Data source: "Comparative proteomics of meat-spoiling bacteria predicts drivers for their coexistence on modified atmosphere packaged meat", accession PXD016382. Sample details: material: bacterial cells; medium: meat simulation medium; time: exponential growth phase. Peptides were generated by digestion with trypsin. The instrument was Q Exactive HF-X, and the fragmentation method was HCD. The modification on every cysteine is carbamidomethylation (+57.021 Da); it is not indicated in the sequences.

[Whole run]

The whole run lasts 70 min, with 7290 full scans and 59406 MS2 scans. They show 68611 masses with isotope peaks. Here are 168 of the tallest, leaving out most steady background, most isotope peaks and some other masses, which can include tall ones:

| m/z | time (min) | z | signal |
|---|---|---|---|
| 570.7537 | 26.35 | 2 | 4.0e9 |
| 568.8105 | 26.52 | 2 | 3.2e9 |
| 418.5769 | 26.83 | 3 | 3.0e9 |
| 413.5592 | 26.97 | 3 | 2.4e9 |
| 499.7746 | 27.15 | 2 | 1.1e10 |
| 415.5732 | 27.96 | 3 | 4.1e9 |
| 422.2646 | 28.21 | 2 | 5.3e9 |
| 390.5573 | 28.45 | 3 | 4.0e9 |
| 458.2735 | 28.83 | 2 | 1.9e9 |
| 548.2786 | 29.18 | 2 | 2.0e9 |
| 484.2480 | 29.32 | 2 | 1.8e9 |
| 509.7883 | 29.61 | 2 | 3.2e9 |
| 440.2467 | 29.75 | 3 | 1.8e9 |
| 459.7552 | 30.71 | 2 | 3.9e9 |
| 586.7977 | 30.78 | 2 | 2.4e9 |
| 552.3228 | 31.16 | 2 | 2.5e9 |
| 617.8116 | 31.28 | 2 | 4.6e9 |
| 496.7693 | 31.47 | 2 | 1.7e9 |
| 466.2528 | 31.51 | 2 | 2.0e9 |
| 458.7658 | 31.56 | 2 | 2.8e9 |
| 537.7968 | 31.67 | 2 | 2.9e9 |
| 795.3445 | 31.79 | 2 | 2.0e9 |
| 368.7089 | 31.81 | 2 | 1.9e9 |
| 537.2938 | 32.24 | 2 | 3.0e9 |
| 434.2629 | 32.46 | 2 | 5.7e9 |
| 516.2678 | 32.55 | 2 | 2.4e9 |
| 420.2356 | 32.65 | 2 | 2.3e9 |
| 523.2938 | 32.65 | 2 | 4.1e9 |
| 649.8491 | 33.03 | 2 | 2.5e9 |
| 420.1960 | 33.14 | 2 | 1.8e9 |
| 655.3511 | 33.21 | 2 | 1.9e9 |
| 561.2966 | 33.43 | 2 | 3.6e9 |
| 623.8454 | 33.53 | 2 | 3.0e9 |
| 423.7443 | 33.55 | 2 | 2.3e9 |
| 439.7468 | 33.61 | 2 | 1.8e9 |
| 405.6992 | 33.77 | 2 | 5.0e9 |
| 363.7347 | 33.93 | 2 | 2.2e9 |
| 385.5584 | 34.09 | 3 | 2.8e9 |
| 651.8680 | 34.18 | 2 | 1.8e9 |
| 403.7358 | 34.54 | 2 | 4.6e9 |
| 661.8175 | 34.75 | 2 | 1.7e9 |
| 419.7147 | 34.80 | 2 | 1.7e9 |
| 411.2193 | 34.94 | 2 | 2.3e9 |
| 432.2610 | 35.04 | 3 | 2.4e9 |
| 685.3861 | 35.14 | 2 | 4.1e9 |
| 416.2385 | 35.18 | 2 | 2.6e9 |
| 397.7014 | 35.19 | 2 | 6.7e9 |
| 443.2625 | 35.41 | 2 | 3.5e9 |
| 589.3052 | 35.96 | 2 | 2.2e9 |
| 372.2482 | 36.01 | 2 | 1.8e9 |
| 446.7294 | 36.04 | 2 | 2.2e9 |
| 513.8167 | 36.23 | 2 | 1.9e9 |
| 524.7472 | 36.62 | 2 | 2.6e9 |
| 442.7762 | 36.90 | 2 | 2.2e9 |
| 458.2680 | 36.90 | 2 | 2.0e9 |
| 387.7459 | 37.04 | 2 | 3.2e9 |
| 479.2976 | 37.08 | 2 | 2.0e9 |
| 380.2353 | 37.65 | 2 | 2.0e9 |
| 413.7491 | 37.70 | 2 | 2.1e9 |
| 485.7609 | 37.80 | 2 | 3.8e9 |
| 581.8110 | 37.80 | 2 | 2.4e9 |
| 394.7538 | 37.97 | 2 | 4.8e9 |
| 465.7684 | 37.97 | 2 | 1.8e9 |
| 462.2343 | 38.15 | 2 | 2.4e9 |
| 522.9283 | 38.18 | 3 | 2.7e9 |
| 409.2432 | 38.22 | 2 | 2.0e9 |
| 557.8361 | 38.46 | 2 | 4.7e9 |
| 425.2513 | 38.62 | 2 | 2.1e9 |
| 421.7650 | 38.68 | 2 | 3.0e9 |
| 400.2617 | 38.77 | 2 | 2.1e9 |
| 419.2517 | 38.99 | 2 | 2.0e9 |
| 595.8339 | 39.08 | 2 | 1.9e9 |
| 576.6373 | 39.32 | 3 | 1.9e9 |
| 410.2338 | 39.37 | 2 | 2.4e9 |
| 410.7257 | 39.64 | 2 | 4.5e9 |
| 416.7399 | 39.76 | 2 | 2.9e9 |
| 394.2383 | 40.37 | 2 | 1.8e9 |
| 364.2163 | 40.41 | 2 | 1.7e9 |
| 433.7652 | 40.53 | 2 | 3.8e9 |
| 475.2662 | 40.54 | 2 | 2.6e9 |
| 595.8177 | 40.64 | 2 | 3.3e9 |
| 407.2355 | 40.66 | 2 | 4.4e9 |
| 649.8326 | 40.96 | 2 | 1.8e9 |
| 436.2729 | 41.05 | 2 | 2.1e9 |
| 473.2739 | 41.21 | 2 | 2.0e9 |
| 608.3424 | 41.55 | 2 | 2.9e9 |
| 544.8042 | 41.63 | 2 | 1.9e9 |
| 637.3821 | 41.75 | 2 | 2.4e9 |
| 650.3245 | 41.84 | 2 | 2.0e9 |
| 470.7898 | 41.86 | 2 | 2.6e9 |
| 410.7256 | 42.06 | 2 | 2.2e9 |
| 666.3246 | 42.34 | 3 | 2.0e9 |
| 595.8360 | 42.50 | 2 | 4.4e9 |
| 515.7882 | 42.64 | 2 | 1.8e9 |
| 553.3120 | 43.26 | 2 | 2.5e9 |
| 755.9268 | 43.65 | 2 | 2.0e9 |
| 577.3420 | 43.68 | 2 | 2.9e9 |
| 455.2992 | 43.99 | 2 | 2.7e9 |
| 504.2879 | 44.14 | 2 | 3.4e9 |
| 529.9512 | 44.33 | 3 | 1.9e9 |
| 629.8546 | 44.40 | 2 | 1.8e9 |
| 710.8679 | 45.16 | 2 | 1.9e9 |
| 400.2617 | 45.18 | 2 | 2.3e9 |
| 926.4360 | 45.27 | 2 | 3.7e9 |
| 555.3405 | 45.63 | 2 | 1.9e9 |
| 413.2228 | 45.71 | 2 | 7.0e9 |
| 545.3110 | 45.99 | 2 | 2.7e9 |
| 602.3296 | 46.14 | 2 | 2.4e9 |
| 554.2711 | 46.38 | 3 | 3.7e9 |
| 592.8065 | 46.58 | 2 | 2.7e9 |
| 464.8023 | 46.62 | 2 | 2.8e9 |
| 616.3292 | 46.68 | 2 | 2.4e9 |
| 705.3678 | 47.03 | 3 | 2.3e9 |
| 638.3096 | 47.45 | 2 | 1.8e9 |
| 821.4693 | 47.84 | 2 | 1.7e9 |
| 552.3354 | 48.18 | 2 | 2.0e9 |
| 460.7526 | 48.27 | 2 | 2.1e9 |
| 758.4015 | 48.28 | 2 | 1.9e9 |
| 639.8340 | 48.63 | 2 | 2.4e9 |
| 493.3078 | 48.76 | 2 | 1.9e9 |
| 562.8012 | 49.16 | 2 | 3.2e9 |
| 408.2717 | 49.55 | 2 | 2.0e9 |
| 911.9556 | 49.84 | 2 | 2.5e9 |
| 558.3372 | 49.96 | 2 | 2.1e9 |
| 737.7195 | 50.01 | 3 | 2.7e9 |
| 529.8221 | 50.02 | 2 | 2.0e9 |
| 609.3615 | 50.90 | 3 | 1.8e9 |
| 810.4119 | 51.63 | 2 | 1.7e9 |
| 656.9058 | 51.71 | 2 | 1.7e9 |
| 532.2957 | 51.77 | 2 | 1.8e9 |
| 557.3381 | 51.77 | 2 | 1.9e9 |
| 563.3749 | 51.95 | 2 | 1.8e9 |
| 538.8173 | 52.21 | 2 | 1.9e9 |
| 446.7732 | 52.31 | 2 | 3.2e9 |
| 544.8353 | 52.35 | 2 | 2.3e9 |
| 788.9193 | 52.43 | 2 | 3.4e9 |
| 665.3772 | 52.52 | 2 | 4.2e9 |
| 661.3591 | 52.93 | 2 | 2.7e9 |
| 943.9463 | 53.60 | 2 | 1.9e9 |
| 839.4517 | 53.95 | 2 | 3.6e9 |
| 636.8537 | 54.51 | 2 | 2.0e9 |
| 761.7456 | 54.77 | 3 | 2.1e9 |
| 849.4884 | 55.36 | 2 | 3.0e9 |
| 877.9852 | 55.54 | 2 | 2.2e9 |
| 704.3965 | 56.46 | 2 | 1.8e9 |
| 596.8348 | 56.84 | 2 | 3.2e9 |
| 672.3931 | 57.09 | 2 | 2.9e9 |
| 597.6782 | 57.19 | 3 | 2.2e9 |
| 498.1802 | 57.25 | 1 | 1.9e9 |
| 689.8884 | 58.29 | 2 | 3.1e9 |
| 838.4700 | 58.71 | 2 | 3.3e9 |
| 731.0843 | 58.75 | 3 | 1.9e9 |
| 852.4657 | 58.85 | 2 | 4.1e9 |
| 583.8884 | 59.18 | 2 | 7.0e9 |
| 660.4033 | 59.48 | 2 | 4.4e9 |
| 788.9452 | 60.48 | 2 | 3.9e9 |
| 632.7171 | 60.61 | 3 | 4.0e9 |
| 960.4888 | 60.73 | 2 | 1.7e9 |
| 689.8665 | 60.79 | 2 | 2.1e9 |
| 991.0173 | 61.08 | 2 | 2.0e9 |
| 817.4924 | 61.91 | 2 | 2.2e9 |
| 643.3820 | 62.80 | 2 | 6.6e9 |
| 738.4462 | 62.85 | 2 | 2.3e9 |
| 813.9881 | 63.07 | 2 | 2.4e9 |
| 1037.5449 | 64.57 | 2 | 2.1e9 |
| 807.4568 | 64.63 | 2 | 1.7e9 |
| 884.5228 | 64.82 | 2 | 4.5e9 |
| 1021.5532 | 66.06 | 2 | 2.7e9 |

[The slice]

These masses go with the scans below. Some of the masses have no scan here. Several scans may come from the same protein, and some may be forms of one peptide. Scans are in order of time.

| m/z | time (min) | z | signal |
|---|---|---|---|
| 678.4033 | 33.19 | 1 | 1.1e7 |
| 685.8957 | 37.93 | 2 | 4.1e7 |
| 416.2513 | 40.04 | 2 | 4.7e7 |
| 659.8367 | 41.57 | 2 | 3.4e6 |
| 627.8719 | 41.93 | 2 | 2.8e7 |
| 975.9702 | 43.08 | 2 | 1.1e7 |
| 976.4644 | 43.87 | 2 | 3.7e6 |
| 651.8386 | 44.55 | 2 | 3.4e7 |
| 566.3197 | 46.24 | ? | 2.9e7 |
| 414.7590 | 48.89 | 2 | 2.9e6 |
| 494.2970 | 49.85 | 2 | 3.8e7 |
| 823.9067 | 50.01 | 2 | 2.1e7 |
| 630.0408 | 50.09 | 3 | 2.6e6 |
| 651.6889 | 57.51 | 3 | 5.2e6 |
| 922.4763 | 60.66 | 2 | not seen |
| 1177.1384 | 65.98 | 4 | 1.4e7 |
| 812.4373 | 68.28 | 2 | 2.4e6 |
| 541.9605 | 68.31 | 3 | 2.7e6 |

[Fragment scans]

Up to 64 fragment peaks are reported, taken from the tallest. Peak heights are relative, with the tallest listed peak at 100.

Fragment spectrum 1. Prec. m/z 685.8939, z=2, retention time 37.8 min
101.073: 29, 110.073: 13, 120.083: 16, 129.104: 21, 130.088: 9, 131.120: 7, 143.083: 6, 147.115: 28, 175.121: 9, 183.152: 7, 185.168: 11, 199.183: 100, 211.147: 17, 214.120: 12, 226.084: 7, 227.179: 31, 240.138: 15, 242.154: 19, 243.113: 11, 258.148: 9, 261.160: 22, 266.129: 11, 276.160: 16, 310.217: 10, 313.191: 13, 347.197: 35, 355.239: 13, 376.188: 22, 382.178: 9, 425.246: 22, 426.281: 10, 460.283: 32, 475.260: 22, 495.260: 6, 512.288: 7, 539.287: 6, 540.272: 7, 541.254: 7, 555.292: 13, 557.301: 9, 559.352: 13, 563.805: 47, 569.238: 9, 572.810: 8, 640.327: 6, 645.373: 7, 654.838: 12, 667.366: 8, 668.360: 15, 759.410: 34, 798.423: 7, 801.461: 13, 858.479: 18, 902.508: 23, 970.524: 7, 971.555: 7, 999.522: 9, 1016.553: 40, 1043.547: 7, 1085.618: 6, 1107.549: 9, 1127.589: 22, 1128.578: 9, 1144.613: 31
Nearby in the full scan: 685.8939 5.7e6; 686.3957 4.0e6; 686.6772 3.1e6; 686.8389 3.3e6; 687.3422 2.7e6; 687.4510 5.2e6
Proposed peptides:
* LIQNTNQVLAEK - high
Ion assignments:
- 101.073: immonium Q
- 129.104: y1-H2O
- 130.088: y1-NH3
- 147.115: y1
- 199.183: a2
- 227.179: b2
- 242.154: int. IQ
- 243.113: int. QN
- 258.148: y2-H2O
- 276.160: y2
- 347.197: y3
- 355.239: b3
- 460.283: y4
- 559.352: y5
- 563.805: y10-H2O²⁺
- 572.810: y10²⁺
- 801.461: y7
- 902.508: y8
- 999.522: y9-NH3
- 1016.553: y9
- 1127.589: y10-NH3
- 1144.613: y10
Probable co-eluting peptide: AAAANIVPNTTGAAK/2 at m/z 685.39, with b2 143.083, b3 214.120, b6 512.288, y8 759.410, y9 858.479, y11 1085.618

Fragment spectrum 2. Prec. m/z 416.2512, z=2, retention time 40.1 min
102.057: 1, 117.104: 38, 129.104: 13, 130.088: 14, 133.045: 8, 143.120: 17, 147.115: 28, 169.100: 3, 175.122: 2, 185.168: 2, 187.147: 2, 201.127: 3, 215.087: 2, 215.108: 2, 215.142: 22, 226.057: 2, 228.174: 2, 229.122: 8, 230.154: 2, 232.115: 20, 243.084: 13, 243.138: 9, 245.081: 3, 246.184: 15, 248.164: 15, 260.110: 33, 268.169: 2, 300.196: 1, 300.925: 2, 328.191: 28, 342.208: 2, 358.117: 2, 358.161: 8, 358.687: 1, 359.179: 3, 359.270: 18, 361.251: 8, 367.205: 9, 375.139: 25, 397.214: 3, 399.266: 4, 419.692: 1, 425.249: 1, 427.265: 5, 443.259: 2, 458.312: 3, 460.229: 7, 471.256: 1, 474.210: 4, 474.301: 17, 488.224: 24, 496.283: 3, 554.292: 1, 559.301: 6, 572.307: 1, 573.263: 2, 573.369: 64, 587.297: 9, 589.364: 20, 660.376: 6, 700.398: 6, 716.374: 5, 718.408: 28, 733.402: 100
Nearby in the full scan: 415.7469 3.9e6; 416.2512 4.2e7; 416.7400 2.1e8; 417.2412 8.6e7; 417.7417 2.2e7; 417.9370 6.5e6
Proposed peptides:
* IEDILTK - fairly high
Ion assignments:
- 102.057: immonium E
- 129.104: y1-H2O
- 130.088: y1-NH3
- 147.115: y1
- 215.142: a2
- 230.154: y2-H2O
- 243.138: b2
- 248.164: y2
- 342.208: int. DIL
- 361.251: y3
- 443.259: a4
- 471.256: b4
- 589.364: y5
- 700.398: y6-H2O
- 718.408: y6
Probable co-eluting peptide: VCVDLVK/2 at m/z 416.74, with y2 246.184, b2 260.110, b3 359.179, y3 359.270, b4 474.210, y4 474.301, y5 573.369, b5 587.297, y6 733.402

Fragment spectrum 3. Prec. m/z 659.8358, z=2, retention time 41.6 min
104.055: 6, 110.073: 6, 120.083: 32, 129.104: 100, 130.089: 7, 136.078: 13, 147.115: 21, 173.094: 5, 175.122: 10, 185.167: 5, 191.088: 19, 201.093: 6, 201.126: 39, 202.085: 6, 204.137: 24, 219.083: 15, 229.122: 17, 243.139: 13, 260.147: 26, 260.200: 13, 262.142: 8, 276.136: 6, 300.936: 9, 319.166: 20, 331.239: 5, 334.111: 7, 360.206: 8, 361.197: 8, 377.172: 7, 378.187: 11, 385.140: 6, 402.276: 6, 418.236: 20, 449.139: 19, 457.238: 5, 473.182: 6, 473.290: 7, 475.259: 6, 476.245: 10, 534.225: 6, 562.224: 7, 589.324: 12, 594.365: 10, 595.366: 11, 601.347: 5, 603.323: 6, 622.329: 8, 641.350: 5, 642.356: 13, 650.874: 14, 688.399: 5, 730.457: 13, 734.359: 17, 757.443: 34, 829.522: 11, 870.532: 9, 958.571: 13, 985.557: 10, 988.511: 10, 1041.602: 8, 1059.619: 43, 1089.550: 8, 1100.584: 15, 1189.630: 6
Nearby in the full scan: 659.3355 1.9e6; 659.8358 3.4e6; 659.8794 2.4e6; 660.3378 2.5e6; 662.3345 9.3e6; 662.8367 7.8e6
Proposed peptides:
* M[+15.9949]ADDLVGQINAR - high
Ion assignments:
- 104.055: immonium M
- 175.122: y1
- 191.088: a2
- 219.083: b2
- 334.111: b3
- 360.206: y3
- 385.140: b4-CH4SO
- 449.139: b4
- 473.290: y4
- 562.224: b5
- 601.347: y5
- 641.350: y6-NH3
- 757.443: y7
- 870.532: y8
- 985.557: y9
- 1100.584: y10
Probable co-eluting peptide: MKTEVSQLAALK/2 at m/z 659.88, with y1 147.115, b2 260.147, y2 260.200, y3 331.239, b3 361.197, y4 402.276, y7 730.457, y8 829.522, y9 958.571, y10 1059.619

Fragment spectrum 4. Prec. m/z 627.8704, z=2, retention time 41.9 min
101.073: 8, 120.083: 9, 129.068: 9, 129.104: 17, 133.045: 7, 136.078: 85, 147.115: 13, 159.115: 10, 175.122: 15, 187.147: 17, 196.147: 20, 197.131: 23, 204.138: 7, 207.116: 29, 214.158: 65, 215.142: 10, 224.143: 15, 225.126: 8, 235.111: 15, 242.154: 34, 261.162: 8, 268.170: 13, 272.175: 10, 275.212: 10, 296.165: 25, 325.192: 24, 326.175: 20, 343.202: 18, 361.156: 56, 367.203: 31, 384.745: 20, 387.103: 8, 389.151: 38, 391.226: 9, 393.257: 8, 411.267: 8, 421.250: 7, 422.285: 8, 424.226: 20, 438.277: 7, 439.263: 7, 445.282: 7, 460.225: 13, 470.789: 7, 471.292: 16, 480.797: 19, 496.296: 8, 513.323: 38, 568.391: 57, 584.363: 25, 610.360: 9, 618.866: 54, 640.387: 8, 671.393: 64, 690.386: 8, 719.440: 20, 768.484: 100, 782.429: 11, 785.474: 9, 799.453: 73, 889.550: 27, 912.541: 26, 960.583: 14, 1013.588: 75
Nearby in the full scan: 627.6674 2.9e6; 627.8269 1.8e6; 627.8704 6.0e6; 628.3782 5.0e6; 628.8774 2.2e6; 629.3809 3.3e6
Proposed peptides:
* QITIQSAPQIR - high
Ion assignments:
- 101.073: a1
- 175.122: y1
- 187.147: int. IT-CO
- 197.131: int. IT-H2O
- 214.158: a2
- 215.142: int. IT
- 224.143: b2-H2O
- 225.126: b2-NH3
- 242.154: b2
- 325.192: b3-H2O
- 326.175: b3-NH3
- 343.202: b3
- 391.226: y7-H2O²⁺
- 438.277: b4-H2O
- 439.263: b4-NH3
- 496.296: y4-NH3
- 513.323: y4
- 584.363: y5
- 618.866: parent-H2O²⁺
- 671.393: y6
- 782.429: y7-NH3
- 799.453: y7
- 912.541: y8
- 1013.588: y9

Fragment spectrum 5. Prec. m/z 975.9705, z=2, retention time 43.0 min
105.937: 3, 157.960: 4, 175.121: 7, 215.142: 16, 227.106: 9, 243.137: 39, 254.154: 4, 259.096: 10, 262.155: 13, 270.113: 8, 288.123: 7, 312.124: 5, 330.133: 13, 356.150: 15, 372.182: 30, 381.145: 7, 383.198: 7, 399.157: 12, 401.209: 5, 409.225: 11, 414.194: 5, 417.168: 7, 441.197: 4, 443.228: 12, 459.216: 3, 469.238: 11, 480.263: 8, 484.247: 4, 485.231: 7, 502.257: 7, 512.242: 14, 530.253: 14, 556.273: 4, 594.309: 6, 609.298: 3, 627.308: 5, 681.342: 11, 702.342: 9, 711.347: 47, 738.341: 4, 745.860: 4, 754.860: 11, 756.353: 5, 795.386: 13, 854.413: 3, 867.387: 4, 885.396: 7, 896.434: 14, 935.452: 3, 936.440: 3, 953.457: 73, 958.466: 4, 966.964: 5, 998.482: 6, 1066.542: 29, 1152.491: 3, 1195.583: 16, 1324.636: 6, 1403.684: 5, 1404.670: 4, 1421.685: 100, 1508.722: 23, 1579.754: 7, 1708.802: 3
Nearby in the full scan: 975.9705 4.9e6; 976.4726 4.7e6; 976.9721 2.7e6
Proposed peptides:
* IEEASPEELGTNSNAFSR - high
Ion assignments:
- 175.121: y1
- 215.142: a2
- 227.106: int. PE
- 243.137: b2
- 259.096: int. EE
- 262.155: y2
- 270.113: int. EAS-H2O
- 288.123: int. EAS
- 312.124: int. EEA-H2O
- 330.133: int. EEA
- 356.150: int. PEE
- 372.182: b3
- 401.209: int. ELGT
- 409.225: y3
- 417.168: int. EEAS
- 469.238: int. PEEL
- 480.263: y4
- 502.257: a5
- 512.242: b5-H2O
- 530.253: b5
- 594.309: y5
- 609.298: b6-H2O
- 627.308: b6
- 681.342: y6
- 702.342: y13-H2O²⁺
- 711.347: y13²⁺
- 738.341: b7-H2O
- 745.860: y14-H2O²⁺
- 754.860: y14²⁺
- 756.353: b7
- 795.386: y7
- 867.387: b8-H2O
- 885.396: b8
- 896.434: y8
- 935.452: y9-H2O
- 953.457: y9
- 966.964: parent-H2O²⁺
- 998.482: b9
- 1066.542: y10
- 1195.583: y11
- 1324.636: y12
- 1403.684: y13-H2O
- 1404.670: y13-NH3
- 1421.685: y13
- 1508.722: y14
- 1579.754: y15
- 1708.802: y16

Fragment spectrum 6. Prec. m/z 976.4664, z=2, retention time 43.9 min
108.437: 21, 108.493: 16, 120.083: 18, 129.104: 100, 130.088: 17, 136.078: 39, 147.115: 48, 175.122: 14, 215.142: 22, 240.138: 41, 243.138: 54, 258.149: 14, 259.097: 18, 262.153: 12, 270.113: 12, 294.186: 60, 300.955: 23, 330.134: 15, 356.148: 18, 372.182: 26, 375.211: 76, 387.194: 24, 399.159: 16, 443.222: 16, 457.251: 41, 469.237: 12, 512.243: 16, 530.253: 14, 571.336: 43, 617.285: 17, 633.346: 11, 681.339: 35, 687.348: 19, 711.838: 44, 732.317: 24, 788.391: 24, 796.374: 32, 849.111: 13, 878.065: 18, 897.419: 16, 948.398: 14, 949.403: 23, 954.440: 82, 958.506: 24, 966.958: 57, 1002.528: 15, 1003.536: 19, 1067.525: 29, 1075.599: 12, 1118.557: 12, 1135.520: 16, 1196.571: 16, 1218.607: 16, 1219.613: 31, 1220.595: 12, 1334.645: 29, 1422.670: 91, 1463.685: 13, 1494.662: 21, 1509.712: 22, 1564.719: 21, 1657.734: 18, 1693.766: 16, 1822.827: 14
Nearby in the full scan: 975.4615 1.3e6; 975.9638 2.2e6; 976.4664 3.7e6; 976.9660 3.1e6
Compared with scan 5, this peptide measures about 0.99 Da heavier. Recurring here: scan 5's b2, b3, b5, y1, y2 and y6. Moved by the same mass: that scan's y7 to 796.374, y8 to 897.419, y9 to 954.440, y10 to 1067.525, y11 to 1196.571.
Proposed peptides:
* IEEASPEELGTN[+0.9840]SNAFSR - high
Ion assignments:
- 120.083: immonium F
- 175.122: y1
- 215.142: a2
- 243.138: b2
- 262.153: y2
- 330.134: int. EEA
- 356.148: int. PEE
- 372.182: b3
- 387.194: int. LGTN[+0.9840]
- 443.222: b4
- 469.237: int. PEEL
- 512.243: b5-H2O
- 530.253: b5
- 681.339: y6
- 711.838: y13²⁺
- 796.374: y7
- 897.419: y8
- 954.440: y9
- 1067.525: y10
- 1196.571: y11
- 1422.670: y13
- 1509.712: y14

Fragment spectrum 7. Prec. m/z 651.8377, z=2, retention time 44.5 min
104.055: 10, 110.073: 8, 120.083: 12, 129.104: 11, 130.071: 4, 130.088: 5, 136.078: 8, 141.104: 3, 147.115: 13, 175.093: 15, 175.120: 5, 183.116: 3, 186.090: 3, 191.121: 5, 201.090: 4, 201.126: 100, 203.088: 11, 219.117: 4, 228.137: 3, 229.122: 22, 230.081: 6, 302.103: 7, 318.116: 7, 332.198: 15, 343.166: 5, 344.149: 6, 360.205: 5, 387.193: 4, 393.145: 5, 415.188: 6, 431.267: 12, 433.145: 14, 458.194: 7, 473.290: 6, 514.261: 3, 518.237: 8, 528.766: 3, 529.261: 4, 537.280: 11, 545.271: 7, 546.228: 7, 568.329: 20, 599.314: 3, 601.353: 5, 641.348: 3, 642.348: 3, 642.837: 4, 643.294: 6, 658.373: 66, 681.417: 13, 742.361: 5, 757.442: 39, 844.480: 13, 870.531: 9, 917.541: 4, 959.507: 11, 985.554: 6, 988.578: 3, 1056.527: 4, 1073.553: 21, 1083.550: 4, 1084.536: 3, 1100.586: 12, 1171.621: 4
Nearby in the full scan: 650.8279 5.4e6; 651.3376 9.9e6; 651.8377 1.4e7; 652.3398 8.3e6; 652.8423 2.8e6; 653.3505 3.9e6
Relative to scan 3, the neutral mass is about 16.00 Da lighter. The peaks in common include that scan's y1, y3, y4, y5, y7, y8, y9 and y10. Moved by the same mass: that scan's b2 to 203.088, b3 to 318.116, b4 to 433.145, b5 to 546.228.
Proposed peptides:
* MADDLVGQINAR - high
Ion assignments:
- 104.055: immonium M
- 175.093: a2
- 175.120: y1
- 203.088: b2
- 302.103: int. ADD
- 318.116: b3
- 344.149: int. DDL
- 360.205: y3
- 415.188: int. ADDL
- 433.145: b4
- 473.290: y4
- 518.237: a5
- 546.228: b5
- 601.353: y5
- 641.348: y6-NH3
- 642.837: parent-H2O²⁺
- 658.373: y6
- 757.442: y7
- 870.531: y8
- 985.554: y9
- 1083.550: y10-NH3
- 1100.586: y10
- 1171.621: y11

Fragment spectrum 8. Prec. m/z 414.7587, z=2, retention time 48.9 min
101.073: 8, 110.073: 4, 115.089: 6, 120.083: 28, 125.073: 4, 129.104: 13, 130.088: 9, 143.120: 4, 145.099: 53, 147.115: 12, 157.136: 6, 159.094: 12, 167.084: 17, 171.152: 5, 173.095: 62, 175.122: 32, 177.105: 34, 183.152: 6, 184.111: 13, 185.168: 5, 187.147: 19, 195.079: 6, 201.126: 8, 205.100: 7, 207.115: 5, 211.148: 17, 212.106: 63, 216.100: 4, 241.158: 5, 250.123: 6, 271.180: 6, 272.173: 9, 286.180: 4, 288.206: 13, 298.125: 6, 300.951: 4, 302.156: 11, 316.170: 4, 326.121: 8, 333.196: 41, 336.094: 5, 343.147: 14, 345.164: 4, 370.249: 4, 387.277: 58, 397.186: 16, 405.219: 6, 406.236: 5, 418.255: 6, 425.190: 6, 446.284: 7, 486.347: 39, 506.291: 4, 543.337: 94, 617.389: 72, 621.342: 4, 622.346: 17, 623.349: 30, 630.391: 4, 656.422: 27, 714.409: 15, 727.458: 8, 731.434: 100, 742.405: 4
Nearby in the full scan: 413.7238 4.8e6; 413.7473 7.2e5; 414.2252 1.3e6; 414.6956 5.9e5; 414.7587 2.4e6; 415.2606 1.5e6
Proposed peptides:
* TAIPLWK - high
Ion assignments:
- 129.104: y1-H2O
- 130.088: y1-NH3
- 145.099: a2
- 147.115: y1
- 159.094: immonium W
- 173.095: b2
- 272.173: y4²⁺
- 286.180: b3
- 316.170: y2-NH3
- 333.196: y2
- 446.284: y3
- 543.337: y4
- 656.422: y5
- 727.458: y6

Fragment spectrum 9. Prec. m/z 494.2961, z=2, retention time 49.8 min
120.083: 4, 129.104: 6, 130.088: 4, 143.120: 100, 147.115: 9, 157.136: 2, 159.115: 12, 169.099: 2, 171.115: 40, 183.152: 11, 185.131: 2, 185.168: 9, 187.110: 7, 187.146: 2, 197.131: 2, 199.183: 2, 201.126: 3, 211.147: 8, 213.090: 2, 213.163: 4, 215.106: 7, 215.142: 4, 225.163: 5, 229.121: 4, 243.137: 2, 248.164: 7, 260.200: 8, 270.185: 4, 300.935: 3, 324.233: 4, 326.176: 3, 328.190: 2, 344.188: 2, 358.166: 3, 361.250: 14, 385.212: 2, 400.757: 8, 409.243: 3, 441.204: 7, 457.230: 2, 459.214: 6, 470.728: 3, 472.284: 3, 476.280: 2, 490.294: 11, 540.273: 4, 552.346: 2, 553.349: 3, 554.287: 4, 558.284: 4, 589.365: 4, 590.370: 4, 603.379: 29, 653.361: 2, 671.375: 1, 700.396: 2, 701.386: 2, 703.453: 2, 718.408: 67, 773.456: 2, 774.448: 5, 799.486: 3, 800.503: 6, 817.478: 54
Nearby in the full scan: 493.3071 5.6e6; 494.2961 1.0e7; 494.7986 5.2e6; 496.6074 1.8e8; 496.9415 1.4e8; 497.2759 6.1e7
Proposed peptides:
* GLVDIETLK - high
Ion assignments:
- 129.104: y1-H2O
- 130.088: y1-NH3
- 143.120: a2
- 147.115: y1
- 171.115: b2
- 185.168: int. LV-CO
- 187.110: int. VD-CO
- 187.146: int. TL-CO
- 197.131: int. TL-H2O
- 201.126: int. DI-CO
- 213.163: int. LV
- 215.106: int. VD
- 215.142: int. TL
- 229.121: int. DI
- 243.137: int. IE
- 260.200: y2
- 270.185: b3
- 326.176: int. IET-H2O
- 328.190: int. LVD
- 344.188: int. IET
- 358.166: int. DIE
- 361.250: y3
- 385.212: b4
- 409.243: y7²⁺
- 459.214: int. DIET
- 472.284: y4-H2O
- 490.294: y4
- 603.379: y5
- 700.396: y6-H2O
- 701.386: y6-NH3
- 718.408: y6
- 817.478: y7

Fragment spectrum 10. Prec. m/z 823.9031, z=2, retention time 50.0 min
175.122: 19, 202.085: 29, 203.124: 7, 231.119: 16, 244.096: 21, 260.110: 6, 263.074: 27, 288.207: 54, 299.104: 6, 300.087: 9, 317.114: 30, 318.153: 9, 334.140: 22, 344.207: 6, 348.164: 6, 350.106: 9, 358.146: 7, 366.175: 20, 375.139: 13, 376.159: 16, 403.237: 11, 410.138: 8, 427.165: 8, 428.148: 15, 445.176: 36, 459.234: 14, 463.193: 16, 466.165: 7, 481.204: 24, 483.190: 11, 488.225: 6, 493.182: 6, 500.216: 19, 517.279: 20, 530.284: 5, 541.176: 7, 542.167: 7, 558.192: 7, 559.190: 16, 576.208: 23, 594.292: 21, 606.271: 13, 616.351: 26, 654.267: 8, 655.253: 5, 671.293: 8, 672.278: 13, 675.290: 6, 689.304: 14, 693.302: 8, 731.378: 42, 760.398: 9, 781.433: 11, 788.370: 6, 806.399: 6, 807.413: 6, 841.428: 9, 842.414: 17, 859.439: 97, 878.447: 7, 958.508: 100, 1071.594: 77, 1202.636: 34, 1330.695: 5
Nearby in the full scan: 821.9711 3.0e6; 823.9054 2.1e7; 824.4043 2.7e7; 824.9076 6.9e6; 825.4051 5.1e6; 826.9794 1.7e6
Proposed peptides:
* SNDQMLVQDVNDLR - high
Ion assignments:
- 175.122: y1
- 202.085: b2
- 244.096: int. DQ
- 260.110: int. QM
- 288.207: y2
- 299.104: b3-H2O
- 300.087: b3-NH3
- 317.114: b3
- 344.207: int. MLV
- 375.139: int. DQM
- 403.237: y3
- 427.165: b4-H2O
- 428.148: b4-NH3
- 445.176: b4
- 488.225: int. DQML
- 517.279: y4
- 559.190: b5-NH3
- 616.351: y5
- 671.293: b6-H2O
- 672.278: b6-NH3
- 689.304: b6
- 731.378: y6
- 788.370: b7
- 841.428: y7-H2O
- 842.414: y7-NH3
- 859.439: y7
- 958.508: y8
- 1071.594: y9
- 1202.636: y10
- 1330.695: y11

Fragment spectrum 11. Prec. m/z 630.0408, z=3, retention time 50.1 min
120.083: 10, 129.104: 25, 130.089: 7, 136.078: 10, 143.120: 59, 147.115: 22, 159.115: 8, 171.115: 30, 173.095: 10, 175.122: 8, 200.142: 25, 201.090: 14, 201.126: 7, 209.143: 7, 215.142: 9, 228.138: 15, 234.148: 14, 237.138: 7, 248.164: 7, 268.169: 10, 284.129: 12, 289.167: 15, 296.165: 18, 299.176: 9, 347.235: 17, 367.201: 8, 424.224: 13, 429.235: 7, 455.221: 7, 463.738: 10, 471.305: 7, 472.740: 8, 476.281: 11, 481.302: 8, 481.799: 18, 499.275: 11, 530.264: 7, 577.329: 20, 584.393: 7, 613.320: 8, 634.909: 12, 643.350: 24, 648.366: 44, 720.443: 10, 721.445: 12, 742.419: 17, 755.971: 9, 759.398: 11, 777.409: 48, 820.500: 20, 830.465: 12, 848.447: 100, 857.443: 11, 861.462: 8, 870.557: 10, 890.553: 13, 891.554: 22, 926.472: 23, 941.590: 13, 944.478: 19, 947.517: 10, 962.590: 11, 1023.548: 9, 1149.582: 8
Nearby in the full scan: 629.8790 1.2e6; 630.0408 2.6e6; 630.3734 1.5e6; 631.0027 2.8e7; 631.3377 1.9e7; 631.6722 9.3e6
Proposed peptides: unassigned

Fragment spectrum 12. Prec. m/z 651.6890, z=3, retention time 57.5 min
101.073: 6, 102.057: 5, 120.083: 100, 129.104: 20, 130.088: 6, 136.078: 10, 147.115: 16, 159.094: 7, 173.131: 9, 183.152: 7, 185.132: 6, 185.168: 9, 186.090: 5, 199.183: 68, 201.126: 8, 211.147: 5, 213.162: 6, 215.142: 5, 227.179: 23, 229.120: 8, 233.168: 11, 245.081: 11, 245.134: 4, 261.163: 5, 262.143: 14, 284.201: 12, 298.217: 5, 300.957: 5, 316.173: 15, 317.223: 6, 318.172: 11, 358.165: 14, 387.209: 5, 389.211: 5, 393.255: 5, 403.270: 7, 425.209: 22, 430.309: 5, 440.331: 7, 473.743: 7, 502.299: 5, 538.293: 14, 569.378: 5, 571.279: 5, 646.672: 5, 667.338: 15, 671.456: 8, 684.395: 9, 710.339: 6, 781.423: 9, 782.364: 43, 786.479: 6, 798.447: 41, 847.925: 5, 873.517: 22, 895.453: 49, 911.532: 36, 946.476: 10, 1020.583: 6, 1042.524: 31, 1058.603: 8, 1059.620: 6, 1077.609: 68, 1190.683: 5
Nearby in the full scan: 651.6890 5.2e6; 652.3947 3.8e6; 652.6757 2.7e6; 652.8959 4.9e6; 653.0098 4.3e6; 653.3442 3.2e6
Proposed peptides:
* KVLVEDNLFLDELYDK - high
Ion assignments:
- 102.057: immonium E
- 120.083: immonium F
- 129.104: y1-H2O
- 130.088: y1-NH3
- 136.078: immonium Y
- 147.115: y1
- 185.168: int. VL-CO
- 201.126: int. VE-CO
- 211.147: b2-NH3
- 213.162: int. VL
- 229.120: int. VE
- 233.168: int. LF-CO
- 245.081: int. ED
- 261.163: int. LF
- 262.143: y2
- 358.165: int. LDE
- 425.209: y3
- 440.331: b4
- 538.293: y4
- 569.378: b5
- 667.338: y5
- 684.395: b6
- 781.423: b7-NH3
- 782.364: y6
- 798.447: b7
- 895.453: y7
- 911.532: b8
- 1042.524: y8
- 1058.603: b9
Probable co-eluting peptide: IIGFSDGAIIGIK/2 at m/z 652.39, with b2 227.179, b3 284.201, y3 317.223, y4 430.309, y7 671.456, y8 786.479, y9 873.517, y10 1020.583, y11 1077.609

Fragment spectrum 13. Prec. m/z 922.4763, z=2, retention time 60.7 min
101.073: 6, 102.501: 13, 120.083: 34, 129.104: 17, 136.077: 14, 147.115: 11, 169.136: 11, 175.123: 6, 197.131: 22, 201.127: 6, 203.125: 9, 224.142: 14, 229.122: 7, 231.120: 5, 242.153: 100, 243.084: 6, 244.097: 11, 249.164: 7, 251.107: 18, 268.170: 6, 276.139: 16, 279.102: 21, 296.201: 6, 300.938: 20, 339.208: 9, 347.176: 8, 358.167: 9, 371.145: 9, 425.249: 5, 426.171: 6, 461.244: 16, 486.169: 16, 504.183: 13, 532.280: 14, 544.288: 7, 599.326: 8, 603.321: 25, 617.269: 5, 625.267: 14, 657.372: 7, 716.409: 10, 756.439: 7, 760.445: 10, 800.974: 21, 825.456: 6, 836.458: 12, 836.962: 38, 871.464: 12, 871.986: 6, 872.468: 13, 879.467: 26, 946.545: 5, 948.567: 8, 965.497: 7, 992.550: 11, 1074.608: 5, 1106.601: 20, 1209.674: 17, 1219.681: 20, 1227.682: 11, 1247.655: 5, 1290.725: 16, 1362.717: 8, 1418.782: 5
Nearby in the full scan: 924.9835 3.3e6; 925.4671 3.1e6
Proposed peptides:
* DYFQALNIYIAAGEQK - high
Ion assignments:
- 101.073: immonium Q
- 120.083: immonium F
- 129.104: y1-H2O
- 136.077: immonium Y
- 147.115: y1
- 251.107: a2
- 279.102: b2
- 347.176: int. FQA
- 426.171: b3
- 461.244: y4
- 532.280: y5
- 603.321: y6
- 625.267: b5
- 716.409: y7
- 879.467: y8
- 965.497: b8
- 992.550: y9
- 1106.601: y10
- 1219.681: y11
- 1290.725: y12
- 1418.782: y13

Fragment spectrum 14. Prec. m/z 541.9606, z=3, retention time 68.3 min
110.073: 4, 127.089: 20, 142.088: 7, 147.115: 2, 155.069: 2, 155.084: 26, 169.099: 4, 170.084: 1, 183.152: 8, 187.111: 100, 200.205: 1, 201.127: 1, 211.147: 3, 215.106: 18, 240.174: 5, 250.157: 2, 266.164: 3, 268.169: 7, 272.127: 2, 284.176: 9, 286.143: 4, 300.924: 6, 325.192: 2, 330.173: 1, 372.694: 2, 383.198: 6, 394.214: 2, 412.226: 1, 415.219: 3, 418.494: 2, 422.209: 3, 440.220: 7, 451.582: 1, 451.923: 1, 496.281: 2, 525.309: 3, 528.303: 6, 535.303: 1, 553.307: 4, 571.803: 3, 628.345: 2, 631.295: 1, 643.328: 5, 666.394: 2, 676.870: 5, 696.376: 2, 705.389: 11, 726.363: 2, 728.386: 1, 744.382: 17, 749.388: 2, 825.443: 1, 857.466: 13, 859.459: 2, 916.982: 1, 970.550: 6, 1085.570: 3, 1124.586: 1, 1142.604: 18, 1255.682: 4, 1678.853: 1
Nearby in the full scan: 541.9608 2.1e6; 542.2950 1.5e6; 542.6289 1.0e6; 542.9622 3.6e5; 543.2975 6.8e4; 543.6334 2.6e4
Proposed peptides:
* DVGPIGDIITDLMHK - high
Ion assignments:
- 110.073: immonium H
- 127.089: int. GP-CO
- 147.115: y1
- 155.084: int. GP
- 183.152: int. PI-CO
- 187.111: a2
- 211.147: int. PI
- 215.106: b2
- 266.164: y2-H2O
- 268.169: int. GPI
- 272.127: b3
- 284.176: y2
- 286.143: int. IGD
- 325.192: int. GPIG
- 372.694: y6²⁺
- 383.198: int. PIGD
- 415.219: y3
- 451.582: y12³⁺
- 496.281: int. PIGDI
- 528.303: y4
- 571.803: y10²⁺
- 628.345: y11²⁺
- 643.328: y5
- 676.870: y12²⁺
- 696.376: y13-H2O²⁺
- 705.389: y13²⁺
- 726.363: y6-H2O
- 744.382: y6
- 749.388: b8-H2O
- 857.466: y7
- 970.550: y8
- 1085.570: y9
- 1124.586: y10-H2O
- 1142.604: y10
- 1255.682: y11

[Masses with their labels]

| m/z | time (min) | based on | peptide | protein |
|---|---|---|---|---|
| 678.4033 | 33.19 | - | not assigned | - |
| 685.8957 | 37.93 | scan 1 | LIQNTNQVLAEK | yaaN |
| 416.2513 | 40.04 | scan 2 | IEDILTK | yaaN |
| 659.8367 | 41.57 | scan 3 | M[+15.9949]ADDLVGQINAR | yaaN |
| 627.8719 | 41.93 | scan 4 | QITIQSAPQIR | yaaN |
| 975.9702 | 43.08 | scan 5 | IEEASPEELGTNSNAFSR | yaaN |
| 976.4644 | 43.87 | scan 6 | IEEASPEELGTN[+0.9840]SNAFSR | yaaN |
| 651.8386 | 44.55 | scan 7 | MADDLVGQINAR | yaaN |
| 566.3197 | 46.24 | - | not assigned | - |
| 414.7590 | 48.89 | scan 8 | TAIPLWK | yaaN |
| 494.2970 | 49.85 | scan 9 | GLVDIETLK | yaaN |
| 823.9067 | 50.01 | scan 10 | SNDQMLVQDVNDLR | yaaN |
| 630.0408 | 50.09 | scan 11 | not assigned | - |
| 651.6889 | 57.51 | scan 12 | KVLVEDNLFLDELYDK | yaaN |
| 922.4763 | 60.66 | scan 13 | DYFQALNIYIAAGEQK | yaaN |
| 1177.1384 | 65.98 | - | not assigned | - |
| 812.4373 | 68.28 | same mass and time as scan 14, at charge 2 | DVGPIGDIITDLMHK | yaaN |
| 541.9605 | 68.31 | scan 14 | DVGPIGDIITDLMHK | yaaN |

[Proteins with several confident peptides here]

- Scans 1, 2, 3, 4, 5, 6, 7, 8, 9, 10, 12, 13 and 14: 11 peptides of Toxic anion resistance protein (yaaN, A0A1D2LUV1). These scans cover residues 57-68, 99-131, 166-181, 184-206, 218-231, 249-271, 278-284 and 335-343 of its 389 residues.